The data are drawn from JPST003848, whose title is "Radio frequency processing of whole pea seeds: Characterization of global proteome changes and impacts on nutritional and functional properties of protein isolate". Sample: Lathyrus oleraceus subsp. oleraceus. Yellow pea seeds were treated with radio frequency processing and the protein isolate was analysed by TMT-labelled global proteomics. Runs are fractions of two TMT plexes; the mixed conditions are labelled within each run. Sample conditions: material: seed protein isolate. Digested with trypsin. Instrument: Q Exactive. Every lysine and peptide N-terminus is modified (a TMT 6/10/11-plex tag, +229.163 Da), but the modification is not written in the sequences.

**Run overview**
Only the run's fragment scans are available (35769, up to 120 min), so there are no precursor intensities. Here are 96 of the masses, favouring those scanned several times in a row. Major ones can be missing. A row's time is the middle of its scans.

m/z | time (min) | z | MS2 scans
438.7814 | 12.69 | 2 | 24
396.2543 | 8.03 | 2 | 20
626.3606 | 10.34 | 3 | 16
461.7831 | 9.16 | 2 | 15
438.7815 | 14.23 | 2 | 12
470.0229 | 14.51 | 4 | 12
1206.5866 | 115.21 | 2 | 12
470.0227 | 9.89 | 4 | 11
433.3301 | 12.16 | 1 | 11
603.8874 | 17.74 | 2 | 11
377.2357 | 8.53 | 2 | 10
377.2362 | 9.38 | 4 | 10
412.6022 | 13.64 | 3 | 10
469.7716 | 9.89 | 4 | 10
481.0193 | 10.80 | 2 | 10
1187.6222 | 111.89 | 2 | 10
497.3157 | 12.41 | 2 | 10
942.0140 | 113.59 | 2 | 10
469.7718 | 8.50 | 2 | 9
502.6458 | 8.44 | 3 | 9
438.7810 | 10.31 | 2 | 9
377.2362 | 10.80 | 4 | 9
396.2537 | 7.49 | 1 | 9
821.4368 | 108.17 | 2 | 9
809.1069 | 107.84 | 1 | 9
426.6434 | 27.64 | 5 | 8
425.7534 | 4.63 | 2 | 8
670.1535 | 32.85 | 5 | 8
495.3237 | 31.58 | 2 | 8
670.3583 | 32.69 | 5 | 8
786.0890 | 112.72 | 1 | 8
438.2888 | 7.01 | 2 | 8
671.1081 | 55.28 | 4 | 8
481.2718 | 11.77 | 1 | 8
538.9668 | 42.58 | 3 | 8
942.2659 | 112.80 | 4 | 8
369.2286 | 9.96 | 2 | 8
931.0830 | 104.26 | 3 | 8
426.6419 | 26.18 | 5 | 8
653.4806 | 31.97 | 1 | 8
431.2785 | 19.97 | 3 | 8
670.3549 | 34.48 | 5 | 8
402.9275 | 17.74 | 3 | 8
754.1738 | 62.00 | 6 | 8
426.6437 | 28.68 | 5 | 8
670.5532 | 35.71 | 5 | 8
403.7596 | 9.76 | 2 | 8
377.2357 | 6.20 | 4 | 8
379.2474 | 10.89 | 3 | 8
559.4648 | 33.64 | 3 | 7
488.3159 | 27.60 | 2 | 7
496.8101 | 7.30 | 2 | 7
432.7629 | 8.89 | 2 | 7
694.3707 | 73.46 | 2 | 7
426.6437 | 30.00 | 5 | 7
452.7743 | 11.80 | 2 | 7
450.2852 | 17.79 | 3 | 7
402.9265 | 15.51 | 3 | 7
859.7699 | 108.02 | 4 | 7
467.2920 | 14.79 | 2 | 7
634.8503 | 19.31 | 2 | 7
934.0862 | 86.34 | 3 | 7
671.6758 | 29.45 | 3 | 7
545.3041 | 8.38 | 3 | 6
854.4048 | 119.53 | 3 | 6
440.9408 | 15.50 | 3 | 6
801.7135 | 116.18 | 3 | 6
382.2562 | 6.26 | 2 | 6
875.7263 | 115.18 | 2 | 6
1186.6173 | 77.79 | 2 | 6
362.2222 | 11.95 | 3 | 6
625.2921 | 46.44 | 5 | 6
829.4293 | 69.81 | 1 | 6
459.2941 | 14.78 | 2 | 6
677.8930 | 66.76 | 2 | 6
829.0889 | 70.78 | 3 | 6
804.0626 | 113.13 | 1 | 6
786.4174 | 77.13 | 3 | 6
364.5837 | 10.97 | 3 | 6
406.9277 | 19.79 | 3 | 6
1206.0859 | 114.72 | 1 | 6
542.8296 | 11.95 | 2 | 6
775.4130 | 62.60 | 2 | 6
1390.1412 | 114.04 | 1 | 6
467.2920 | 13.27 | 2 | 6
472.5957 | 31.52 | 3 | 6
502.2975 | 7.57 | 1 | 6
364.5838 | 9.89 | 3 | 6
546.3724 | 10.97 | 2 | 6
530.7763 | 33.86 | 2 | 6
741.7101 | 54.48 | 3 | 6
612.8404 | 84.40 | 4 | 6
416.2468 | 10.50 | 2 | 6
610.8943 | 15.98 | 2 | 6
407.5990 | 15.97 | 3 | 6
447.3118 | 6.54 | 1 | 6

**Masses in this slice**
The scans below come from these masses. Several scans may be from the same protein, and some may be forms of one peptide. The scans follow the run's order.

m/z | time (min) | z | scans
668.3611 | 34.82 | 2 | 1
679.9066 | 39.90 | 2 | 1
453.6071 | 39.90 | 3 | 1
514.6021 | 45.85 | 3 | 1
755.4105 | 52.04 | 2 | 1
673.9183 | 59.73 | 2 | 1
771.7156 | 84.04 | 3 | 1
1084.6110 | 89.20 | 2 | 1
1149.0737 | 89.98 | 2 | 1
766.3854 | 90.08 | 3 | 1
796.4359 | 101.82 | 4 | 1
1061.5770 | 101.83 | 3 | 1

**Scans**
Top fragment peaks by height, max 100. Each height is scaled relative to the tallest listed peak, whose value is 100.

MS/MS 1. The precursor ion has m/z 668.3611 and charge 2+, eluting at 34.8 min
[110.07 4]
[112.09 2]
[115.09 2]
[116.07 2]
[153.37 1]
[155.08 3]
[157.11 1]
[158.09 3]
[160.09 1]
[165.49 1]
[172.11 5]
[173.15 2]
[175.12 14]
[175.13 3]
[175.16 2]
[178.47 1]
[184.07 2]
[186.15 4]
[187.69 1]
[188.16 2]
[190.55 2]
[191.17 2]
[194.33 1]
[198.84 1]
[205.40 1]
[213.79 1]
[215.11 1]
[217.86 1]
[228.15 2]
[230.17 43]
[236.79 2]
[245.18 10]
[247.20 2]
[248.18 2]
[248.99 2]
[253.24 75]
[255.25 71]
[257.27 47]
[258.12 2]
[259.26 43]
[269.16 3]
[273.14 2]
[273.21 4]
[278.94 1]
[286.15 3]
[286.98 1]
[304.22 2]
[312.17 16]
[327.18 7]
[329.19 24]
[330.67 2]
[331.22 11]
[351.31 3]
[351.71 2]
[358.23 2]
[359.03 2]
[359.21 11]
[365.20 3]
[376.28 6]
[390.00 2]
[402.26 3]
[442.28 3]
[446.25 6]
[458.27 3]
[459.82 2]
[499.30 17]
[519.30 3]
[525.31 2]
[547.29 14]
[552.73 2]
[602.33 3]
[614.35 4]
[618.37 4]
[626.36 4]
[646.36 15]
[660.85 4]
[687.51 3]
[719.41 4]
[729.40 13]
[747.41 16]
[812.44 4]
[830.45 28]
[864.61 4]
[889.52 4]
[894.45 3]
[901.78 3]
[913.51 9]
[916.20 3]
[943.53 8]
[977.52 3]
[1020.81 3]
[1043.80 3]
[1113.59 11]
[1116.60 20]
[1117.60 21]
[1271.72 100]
Putative peptide: ESTVTM(+15.99)IPGR
Certainty: very high
Matched peaks:
y1 175.12
y3 329.19
y4 442.28
b1 359.21
b2 446.25
b3 547.29
b4 646.36
b5 747.41
b6 894.45
y1-H2O 157.11
y1-NH3 158.09
y2-NH3 215.11
y3-NH3 312.17
y5-CH4SO 525.31
y6-CH4SO 626.36
y9-CH4SO 913.51
b5-H2O 729.40
b6-CH4SO 830.45
b7-CH4SO 943.53
a1 331.22
a3 519.30
a4 618.37
a5 719.41
immonium R-NH3 112.09
tag ion 230.17

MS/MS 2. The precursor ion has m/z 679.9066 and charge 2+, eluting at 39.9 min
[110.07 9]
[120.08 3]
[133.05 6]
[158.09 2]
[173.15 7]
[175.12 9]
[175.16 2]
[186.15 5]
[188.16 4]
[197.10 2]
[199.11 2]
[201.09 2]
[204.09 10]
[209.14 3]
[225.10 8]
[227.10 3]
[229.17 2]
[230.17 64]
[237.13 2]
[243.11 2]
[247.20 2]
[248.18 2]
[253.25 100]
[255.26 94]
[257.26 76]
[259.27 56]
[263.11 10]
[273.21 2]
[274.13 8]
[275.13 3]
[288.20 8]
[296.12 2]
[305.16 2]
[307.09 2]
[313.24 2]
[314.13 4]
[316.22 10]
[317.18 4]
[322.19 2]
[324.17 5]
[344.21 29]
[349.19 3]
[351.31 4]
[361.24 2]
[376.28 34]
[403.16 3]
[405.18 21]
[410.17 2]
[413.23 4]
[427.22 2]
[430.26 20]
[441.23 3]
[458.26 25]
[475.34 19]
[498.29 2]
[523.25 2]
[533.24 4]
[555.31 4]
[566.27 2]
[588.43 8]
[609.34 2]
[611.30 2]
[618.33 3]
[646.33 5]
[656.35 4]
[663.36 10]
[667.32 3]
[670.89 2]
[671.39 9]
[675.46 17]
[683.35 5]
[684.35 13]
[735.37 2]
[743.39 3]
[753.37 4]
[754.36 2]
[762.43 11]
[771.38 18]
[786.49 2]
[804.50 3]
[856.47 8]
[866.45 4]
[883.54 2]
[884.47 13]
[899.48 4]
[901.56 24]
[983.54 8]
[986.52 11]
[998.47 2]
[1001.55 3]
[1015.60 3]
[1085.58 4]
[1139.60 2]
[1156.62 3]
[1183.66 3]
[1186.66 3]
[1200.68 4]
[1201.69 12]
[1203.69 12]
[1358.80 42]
Putative peptide: NNPESLVK
Certainty: very high
Matched peaks:
y1 376.28
y2 475.34
y3 588.43
y4 675.46
y5 804.50
y6 901.56
y7 1015.60
b1 344.21
b2 458.26
b3 555.31
b4 684.35
b5 771.38
b6 884.47
b7 983.54
y5-H2O 786.49
y6-H2O 883.54
b2-NH3 441.23
b4-NH3 667.32
b5-H2O 753.37
b5-NH3 754.36
b6-H2O 866.45
a1 316.22
a2 430.26
a4 656.35
a5 743.39
a6 856.47
p-NH3^2+ 671.39
p 1358.80
int PES-H2O 296.12
int PES 314.13
int PESL 427.22
tag ion 230.17

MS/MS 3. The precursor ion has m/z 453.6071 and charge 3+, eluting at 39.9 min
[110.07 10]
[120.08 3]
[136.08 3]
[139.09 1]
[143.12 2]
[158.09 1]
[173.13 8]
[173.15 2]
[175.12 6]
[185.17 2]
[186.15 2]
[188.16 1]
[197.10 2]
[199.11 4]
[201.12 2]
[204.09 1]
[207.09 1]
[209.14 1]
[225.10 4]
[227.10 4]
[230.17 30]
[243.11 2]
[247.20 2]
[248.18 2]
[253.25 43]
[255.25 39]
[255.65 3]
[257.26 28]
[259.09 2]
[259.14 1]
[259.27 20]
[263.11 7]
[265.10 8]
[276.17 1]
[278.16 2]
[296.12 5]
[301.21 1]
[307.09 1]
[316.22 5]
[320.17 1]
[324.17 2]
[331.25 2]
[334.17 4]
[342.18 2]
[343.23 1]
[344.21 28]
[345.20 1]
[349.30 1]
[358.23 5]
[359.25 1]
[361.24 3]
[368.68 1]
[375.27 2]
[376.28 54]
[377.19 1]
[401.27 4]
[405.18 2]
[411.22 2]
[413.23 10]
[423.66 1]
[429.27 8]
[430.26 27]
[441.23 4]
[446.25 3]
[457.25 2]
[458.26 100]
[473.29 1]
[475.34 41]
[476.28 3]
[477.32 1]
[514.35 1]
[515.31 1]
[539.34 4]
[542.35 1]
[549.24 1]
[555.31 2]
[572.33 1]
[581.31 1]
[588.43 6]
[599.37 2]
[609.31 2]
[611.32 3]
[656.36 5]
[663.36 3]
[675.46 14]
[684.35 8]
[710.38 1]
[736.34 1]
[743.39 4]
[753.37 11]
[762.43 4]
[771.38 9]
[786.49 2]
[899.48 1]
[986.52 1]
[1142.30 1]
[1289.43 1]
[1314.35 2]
Same neutral mass as scan 2, in a different charge state and at about the same time. Recurring here: that scan's b2, b3, b4, b5, y1, y2, y3 and y4.
Putative peptide: NNPESLVK
Certainty: very high
Matched peaks:
y1 376.28
y2 475.34
y3 588.43
y4 675.46
b1 344.21
b2 458.26
b3 555.31
b4 684.35
b5 771.38
y1-NH3 359.25
y5-H2O 786.49
b2-NH3 441.23
b5-H2O 753.37
a1 316.22
a2 430.26
a4 656.36
a5 743.39
int SL-CO 173.13
int PE-CO 199.11
int SL 201.12
int PE 227.10
tag ion 230.17

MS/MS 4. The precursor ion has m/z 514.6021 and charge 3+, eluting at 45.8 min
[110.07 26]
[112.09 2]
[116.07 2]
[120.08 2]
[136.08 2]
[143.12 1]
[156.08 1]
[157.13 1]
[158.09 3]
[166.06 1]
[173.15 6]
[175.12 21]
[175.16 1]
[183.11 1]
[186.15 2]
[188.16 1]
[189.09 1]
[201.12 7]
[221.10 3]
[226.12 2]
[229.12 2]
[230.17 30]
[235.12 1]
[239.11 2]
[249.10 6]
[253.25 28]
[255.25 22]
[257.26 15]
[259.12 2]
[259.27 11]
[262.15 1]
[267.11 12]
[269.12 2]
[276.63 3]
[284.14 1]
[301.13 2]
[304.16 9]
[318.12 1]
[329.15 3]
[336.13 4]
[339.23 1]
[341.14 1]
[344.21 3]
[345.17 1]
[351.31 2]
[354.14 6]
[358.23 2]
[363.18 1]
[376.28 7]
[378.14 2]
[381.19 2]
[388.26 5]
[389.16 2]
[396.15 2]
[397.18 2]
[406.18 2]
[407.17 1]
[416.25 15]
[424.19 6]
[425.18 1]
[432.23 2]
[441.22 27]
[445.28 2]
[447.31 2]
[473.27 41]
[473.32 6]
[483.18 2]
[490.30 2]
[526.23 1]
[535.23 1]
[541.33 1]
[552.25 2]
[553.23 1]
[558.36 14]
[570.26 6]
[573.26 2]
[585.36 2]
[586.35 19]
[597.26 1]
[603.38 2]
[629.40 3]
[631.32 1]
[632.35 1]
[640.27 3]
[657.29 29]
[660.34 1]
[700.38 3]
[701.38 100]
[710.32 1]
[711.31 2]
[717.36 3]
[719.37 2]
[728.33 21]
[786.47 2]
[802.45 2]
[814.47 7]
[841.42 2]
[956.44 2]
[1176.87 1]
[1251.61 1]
Putative peptide: WGIDLASEHER
Certainty: very high
Matched peaks:
y1 175.12
y2 304.16
y3 441.22
y4 570.26
y5 657.29
y5^2+ 329.15
y6 728.33
y7 841.42
y8 956.44
b1 416.25
b2 473.27
b3 586.35
b4 701.38
b5 814.47
y1-NH3 158.09
y3-NH3 424.19
y4-H2O 552.25
y4-NH3 553.23
y4-H2O^2+ 276.63
y5-NH3 640.27
y6-H2O 710.32
y6-NH3 711.31
a1 388.26
a2 445.28
a3 558.36
a5 786.47
int ID-CO 201.12
int ID 229.12
int EH-CO 239.11
int EH-H2O 249.10
int EH 267.11
int SEH-H2O 336.13
int SEH 354.14
int EHE-H2O 378.14
int EHE 396.15
int ASEH 425.18
int SEHE 483.18
immonium H 110.07
immonium R-NH3 112.09
tag ion 230.17

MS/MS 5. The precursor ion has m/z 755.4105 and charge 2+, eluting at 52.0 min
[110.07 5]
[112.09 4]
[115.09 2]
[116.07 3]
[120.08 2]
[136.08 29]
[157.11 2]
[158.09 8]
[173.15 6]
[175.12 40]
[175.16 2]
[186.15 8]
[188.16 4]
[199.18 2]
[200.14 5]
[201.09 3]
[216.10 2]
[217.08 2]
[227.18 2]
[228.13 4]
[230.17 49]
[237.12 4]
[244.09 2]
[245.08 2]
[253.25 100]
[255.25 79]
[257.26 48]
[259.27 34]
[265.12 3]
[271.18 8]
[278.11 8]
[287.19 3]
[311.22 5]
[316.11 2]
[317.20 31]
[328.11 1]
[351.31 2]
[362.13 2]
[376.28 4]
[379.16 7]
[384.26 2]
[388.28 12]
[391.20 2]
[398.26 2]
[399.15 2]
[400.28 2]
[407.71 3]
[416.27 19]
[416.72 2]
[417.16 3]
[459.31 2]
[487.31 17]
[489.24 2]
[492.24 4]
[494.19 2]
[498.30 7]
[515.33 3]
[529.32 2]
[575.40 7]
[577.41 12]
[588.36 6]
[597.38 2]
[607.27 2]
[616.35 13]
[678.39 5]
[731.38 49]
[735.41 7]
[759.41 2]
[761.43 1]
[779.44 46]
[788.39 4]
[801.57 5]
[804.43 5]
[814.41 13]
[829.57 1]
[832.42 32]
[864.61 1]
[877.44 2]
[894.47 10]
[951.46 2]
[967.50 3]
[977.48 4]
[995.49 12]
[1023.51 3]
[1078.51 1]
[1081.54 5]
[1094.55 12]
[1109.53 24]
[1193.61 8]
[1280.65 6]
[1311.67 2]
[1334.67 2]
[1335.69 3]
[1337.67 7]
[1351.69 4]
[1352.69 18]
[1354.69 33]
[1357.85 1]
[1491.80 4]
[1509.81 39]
Putative peptide: SVAEDTYNILR
Certainty: very high
Matched peaks:
y1 175.12
y4 515.33
y5 678.39
y6 779.44
y7 894.47
y8 1023.51
y9 1094.55
y10 1193.61
b1 317.20
b2 416.27
b3 487.31
b4 616.35
b5 731.38
b6 832.42
b7 995.49
b8 1109.53
y1-H2O 157.11
y1-NH3 158.09
y2-NH3 271.18
y3-NH3 384.26
y4-NH3 498.30
y6-H2O 761.43
y7-NH3 877.44
b2-H2O 398.26
b6-H2O 814.41
b7-H2O 977.48
a2 388.28
a3 459.31
a4 588.36
a6 804.43
a7 967.50
a8 1081.54
p 1509.81
int IL-CO 199.18
int NI-CO 200.14
int AE 201.09
int DT 217.08
int IL 227.18
int NI 228.13
int TY-CO 237.12
int ED 245.08
int TY 265.12
int YN 278.11
int AED 316.11
int TYN 379.16
int YNI 391.20
int AEDT 417.16
int TYNI 492.24
int DTYN 494.19
immonium R-NH3 112.09
immonium Y 136.08
tag ion 230.17

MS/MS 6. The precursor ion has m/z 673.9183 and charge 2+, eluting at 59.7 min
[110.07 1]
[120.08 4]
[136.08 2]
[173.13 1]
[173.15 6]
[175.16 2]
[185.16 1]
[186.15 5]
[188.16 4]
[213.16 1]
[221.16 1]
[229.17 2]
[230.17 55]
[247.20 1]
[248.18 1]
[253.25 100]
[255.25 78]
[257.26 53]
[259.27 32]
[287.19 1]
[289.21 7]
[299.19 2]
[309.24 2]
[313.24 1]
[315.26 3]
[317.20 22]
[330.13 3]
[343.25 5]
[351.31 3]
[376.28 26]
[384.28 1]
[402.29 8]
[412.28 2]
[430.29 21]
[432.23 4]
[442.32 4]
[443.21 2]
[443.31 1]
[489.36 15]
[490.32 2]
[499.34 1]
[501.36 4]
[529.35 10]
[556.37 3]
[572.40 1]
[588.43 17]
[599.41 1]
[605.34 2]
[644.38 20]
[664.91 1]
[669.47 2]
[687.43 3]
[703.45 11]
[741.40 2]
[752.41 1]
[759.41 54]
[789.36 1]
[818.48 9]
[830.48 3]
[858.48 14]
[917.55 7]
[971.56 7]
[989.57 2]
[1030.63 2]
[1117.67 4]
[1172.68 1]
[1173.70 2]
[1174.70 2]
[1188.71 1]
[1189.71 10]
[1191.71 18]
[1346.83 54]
Putative peptide: SLVDDVLK
Certainty: very high
Matched peaks:
y1 376.28
y2 489.36
y3 588.43
y4 703.45
y5 818.48
y6 917.55
y7 1030.63
b1 317.20
b2 430.29
b3 529.35
b4 644.38
b5 759.41
b6 858.48
b7 971.56
b2-H2O 412.28
b5-H2O 741.40
a1 289.21
a2 402.29
a3 501.36
a6 830.48
p-H2O^2+ 664.91
p 1346.83
int VDD 330.13
int LVDD 443.21
tag ion 230.17

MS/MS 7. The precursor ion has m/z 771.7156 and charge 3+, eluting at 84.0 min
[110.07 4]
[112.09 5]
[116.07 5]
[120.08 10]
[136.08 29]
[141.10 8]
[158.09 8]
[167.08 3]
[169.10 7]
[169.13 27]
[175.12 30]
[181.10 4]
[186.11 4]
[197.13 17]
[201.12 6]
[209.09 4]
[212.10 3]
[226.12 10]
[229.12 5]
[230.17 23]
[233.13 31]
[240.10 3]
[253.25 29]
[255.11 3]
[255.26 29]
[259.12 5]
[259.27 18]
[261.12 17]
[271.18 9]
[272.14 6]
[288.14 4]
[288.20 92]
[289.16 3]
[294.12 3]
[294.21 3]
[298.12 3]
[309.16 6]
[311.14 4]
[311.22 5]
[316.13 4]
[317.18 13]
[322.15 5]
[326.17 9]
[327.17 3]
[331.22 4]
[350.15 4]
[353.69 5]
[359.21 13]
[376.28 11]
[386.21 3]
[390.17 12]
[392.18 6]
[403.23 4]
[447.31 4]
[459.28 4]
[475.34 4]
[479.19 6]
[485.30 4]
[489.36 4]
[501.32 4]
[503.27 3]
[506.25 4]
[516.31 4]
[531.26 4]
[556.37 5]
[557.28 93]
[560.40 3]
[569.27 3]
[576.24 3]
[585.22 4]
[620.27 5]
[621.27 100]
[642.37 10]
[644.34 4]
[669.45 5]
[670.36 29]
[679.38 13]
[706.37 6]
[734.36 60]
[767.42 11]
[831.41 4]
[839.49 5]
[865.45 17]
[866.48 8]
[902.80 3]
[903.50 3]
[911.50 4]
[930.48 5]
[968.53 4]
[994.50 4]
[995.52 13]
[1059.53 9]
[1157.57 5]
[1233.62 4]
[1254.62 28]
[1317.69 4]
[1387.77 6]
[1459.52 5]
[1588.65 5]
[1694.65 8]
Putative peptide: EM(+15.99)DLPVEPYEWYLDLR
Certainty: very high
Matched peaks:
y1 175.12
y2 288.20
y3 403.23
y4 516.31
y5 679.38
y6 865.45
y7 994.50
y8 1157.57
y9 1254.62
b1 359.21
b2 506.25
b3 621.27
b4 734.36
b5 831.41
b6 930.48
b7 1059.53
y1-NH3 158.09
y2-NH3 271.18
y3-NH3 386.21
b3-CH4SO 557.28
b4-CH4SO 670.36
b5-CH4SO 767.42
b6-CH4SO 866.48
a1 331.22
a4 706.37
int DLP 326.17
int EPY 390.17
int YLD 392.18
int YEW 479.19
int PYEW 576.24
immonium R-NH3 112.09
immonium Y 136.08
tag ion 230.17

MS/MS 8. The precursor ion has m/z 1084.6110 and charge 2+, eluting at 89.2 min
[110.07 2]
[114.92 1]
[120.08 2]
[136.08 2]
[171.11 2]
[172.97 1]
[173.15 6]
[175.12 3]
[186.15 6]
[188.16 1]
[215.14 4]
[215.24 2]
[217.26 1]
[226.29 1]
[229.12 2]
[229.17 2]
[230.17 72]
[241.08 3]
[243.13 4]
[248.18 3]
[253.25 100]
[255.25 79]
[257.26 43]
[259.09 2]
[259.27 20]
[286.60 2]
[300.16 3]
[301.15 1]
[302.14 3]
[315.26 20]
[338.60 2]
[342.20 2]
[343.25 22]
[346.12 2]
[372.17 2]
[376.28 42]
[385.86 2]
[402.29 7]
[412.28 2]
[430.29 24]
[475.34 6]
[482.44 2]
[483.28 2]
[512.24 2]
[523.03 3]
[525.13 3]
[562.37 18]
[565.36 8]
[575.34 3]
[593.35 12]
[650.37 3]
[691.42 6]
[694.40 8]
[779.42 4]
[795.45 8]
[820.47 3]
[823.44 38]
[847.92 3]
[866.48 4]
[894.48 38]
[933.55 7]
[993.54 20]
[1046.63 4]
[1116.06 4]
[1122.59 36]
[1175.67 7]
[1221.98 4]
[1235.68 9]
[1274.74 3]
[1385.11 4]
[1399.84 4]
Putative peptide: LSYTEAVEILEESVK
Certainty: very high
Matched peaks:
y1 376.28
y2 475.34
y3 562.37
y4 691.42
y5 820.47
y6 933.55
y7 1046.63
y8 1175.67
y9 1274.74
b1 343.25
b2 430.29
b3 593.35
b4 694.40
b5 823.44
b6 894.48
b7 993.54
b8 1122.59
b9 1235.68
b2-H2O 412.28
b3-H2O 575.34
a1 315.26
a2 402.29
a3 565.36
a5 795.45
a6 866.48
int AV 171.11
int EI-CO 215.14
int VE 229.12
int EE-H2O 241.08
int EI 243.13
int EE 259.09
int EAV 300.16
int TEA 302.14
int VEI 342.20
int EES 346.12
int LEE 372.17
immonium Y 136.08
tag ion 230.17

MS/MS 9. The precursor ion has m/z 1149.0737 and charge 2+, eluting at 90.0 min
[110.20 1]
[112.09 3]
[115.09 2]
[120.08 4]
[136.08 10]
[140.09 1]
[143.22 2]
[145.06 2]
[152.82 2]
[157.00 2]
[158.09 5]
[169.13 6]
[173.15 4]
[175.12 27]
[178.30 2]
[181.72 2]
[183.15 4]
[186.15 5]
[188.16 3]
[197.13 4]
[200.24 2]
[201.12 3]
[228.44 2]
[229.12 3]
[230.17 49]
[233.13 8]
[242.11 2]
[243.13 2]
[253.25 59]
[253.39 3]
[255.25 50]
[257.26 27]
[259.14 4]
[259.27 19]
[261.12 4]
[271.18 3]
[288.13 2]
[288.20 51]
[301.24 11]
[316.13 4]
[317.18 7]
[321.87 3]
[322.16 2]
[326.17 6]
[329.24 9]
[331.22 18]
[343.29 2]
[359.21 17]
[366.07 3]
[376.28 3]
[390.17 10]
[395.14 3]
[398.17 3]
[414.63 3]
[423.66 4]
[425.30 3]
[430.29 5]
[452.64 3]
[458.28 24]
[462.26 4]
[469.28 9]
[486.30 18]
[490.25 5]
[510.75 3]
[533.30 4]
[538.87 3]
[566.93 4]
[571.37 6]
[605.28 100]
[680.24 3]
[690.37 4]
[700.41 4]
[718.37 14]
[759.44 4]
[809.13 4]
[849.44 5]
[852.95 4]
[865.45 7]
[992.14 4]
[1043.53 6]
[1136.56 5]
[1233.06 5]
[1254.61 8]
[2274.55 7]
Relative to scan 7, this peptide measures about 15.99 Da lighter. The peaks in common include that scan's b1, y1, y2, y6 and y9. Moved by the same mass: scan 7's b2 to 490.25, b3 to 605.28, b4 to 718.37, b7 to 1043.53.
Putative peptide: EMDLPVEPYEWYLDLR
Certainty: very high
Matched peaks:
y1 175.12
y2 288.20
y6 865.45
y9 1254.61
b1 359.21
b2 490.25
b3 605.28
b4 718.37
b7 1043.53
y1-NH3 158.09
y2-NH3 271.18
a1 331.22
a2 462.26
a4 690.37
int DLP 326.17
int EPY 390.17
immonium R-NH3 112.09
immonium Y 136.08
tag ion 230.17

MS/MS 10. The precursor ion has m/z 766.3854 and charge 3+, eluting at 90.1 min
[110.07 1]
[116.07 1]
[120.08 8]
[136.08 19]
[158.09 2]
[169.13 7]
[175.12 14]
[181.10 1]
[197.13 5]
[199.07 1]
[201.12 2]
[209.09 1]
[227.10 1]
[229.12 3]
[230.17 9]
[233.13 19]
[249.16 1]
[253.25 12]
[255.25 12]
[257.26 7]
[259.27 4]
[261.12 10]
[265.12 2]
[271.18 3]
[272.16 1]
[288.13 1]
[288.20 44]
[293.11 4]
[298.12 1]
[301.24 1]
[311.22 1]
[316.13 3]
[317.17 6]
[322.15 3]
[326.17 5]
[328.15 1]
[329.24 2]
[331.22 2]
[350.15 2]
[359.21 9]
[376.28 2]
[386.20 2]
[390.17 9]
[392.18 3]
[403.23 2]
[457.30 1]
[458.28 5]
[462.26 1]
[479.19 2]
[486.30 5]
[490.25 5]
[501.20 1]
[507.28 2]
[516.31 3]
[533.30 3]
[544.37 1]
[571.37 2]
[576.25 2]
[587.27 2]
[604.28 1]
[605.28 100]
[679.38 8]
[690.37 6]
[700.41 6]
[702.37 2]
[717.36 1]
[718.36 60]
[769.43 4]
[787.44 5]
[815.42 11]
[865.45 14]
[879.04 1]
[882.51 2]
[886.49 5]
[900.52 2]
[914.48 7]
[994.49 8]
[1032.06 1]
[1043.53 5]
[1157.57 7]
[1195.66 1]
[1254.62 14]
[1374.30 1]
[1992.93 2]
Same neutral mass as scan 9, at another charge and at about the same time. The peaks in common include that scan's b2, b3, b4, b7, y1, y2, y6 and y9.
Putative peptide: EMDLPVEPYEWYLDLR
Certainty: very high
Matched peaks:
y1 175.12
y2 288.20
y3 403.23
y4 516.31
y5 679.38
y6 865.45
y7 994.49
y8 1157.57
y9 1254.62
b1 359.21
b2 490.25
b3 605.28
b4 718.36
b5 815.42
b6 914.48
b7 1043.53
y1-NH3 158.09
y2-NH3 271.18
y3-NH3 386.20
b3-H2O 587.27
a1 331.22
a2 462.26
a4 690.37
a6 886.49
int PV-CO 169.13
int PV 197.13
int DL-CO 201.12
int EP-H2O 209.09
int EP 227.10
int DL 229.12
int PY-CO 233.13
int PY 261.12
int YE-CO 265.12
int EW-CO 288.13
int YE 293.11
int EW-H2O 298.12
int EW 316.13
int WY-CO 322.15
int DLP 326.17
int WY 350.15
int EPY 390.17
int YLD 392.18
int YEW 479.19
int PYEW 576.25
immonium Y 136.08
tag ion 230.17

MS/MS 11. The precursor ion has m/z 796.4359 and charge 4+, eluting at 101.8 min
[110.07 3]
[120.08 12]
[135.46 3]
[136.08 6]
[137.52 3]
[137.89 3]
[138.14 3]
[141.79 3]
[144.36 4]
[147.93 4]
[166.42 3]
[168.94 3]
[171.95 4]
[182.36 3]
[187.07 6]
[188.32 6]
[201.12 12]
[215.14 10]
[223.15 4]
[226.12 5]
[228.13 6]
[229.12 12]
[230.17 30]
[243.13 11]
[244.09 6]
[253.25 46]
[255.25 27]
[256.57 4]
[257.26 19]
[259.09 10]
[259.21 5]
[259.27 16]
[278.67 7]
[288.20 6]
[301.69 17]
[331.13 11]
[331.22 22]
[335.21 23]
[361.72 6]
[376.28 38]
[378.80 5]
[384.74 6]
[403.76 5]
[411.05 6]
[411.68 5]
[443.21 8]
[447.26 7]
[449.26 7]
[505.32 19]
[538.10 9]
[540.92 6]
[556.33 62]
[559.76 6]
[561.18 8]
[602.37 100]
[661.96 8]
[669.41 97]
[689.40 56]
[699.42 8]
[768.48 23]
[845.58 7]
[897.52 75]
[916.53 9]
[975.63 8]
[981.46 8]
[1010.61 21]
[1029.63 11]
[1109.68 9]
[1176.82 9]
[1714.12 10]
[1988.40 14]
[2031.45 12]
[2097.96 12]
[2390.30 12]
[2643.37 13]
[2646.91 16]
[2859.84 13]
Putative peptide: TPQLVELVDDSQDIEELLNLSPEK
Certainty: very high
Matched peaks:
y1 376.28
y2 505.32
y3 602.37
y3^2+ 301.69
y4 689.40
y6 916.53
b1 331.22
b3 556.33
b4 669.41
b5 768.48
b6 897.52
b7 1010.61
b8 1109.68
int LS 201.12
int EL-CO 215.14
int PQ 226.12
int LN 228.13
int VE 229.12
int EL 243.13
int QD 244.09
int EE 259.09
int DSQ 331.13
int LVDD 443.21
tag ion 230.17

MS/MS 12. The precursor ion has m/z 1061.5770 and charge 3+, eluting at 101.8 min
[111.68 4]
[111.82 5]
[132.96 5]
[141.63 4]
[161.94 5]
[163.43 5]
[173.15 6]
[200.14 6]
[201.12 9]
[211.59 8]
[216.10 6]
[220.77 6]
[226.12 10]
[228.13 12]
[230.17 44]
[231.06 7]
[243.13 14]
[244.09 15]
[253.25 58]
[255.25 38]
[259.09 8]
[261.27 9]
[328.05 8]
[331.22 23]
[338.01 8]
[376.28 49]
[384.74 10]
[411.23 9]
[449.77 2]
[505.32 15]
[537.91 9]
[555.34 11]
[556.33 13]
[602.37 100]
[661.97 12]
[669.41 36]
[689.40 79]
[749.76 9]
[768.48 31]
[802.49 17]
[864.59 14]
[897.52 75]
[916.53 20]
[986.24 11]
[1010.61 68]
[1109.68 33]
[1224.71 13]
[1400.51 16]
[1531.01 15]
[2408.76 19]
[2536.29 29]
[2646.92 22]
The same neutral mass as scan 11, in a different charge state and at about the same time. Shared peaks include scan 11's b6, b7, b8, y1, y2, y3, y4 and y6.
Putative peptide: TPQLVELVDDSQDIEELLNLSPEK
Certainty: very high
Matched peaks:
y1 376.28
y2 505.32
y3 602.37
y4 689.40
y5 802.49
y6 916.53
b1 331.22
b3 556.33
b4 669.41
b5 768.48
b6 897.52
b7 1010.61
b8 1109.68
b9 1224.71
y6-H2O^2+ 449.77
int LN-CO 200.14
int LS 201.12
int SQ 216.10
int PQ 226.12
int LN 228.13
int DD 231.06
int EL 243.13
int QD 244.09
int EE 259.09
tag ion 230.17

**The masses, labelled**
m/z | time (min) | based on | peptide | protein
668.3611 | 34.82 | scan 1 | ESTVTM(+15.99)IPGR | CXXC motif containing zinc binding protein (A0A9D4VZY3)
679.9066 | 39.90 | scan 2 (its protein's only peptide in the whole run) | NNPESLVK | acetylglutamate kinase (A0A9D5AD54) (rests on one peptide)
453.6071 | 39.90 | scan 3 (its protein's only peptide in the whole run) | NNPESLVK | acetylglutamate kinase (A0A9D5AD54) (rests on one peptide)
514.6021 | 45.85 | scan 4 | WGIDLASEHER | asparagine--tRNA ligase (A0A9D4VGH7)
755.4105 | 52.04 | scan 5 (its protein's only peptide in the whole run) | SVAEDTYNILR | Outer envelope pore protein 16 (A0A9D4X498) (rests on one peptide)
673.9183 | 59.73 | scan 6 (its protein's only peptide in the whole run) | SLVDDVLK | Probable voltage-gated potassium channel subunit beta (A0A9D4W4P0) (rests on one peptide)
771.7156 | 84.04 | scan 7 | EM(+15.99)DLPVEPYEWYLDLR | asparagine--tRNA ligase (A0A9D4VGH7)
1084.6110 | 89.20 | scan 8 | LSYTEAVEILEESVK | asparagine--tRNA ligase (A0A9D4VGH7)
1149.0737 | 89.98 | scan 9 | EMDLPVEPYEWYLDLR | asparagine--tRNA ligase (A0A9D4VGH7)
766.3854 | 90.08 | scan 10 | EMDLPVEPYEWYLDLR | asparagine--tRNA ligase (A0A9D4VGH7)
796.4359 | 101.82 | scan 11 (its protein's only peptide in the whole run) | TPQLVELVDDSQDIEELLNLSPEK | Fimbrin (A0A9D4Y960) (rests on one peptide)
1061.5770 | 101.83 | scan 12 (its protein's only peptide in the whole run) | TPQLVELVDDSQDIEELLNLSPEK | Fimbrin (A0A9D4Y960) (rests on one peptide)

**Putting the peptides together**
- Scans 4, 7, 8, 9 and 10: 3 peptides of asparagine--tRNA ligase (KIW84_070547, A0A9D4VGH7). These scans cover residues 411-425, 436-446 and 512-527 of its 569 residues.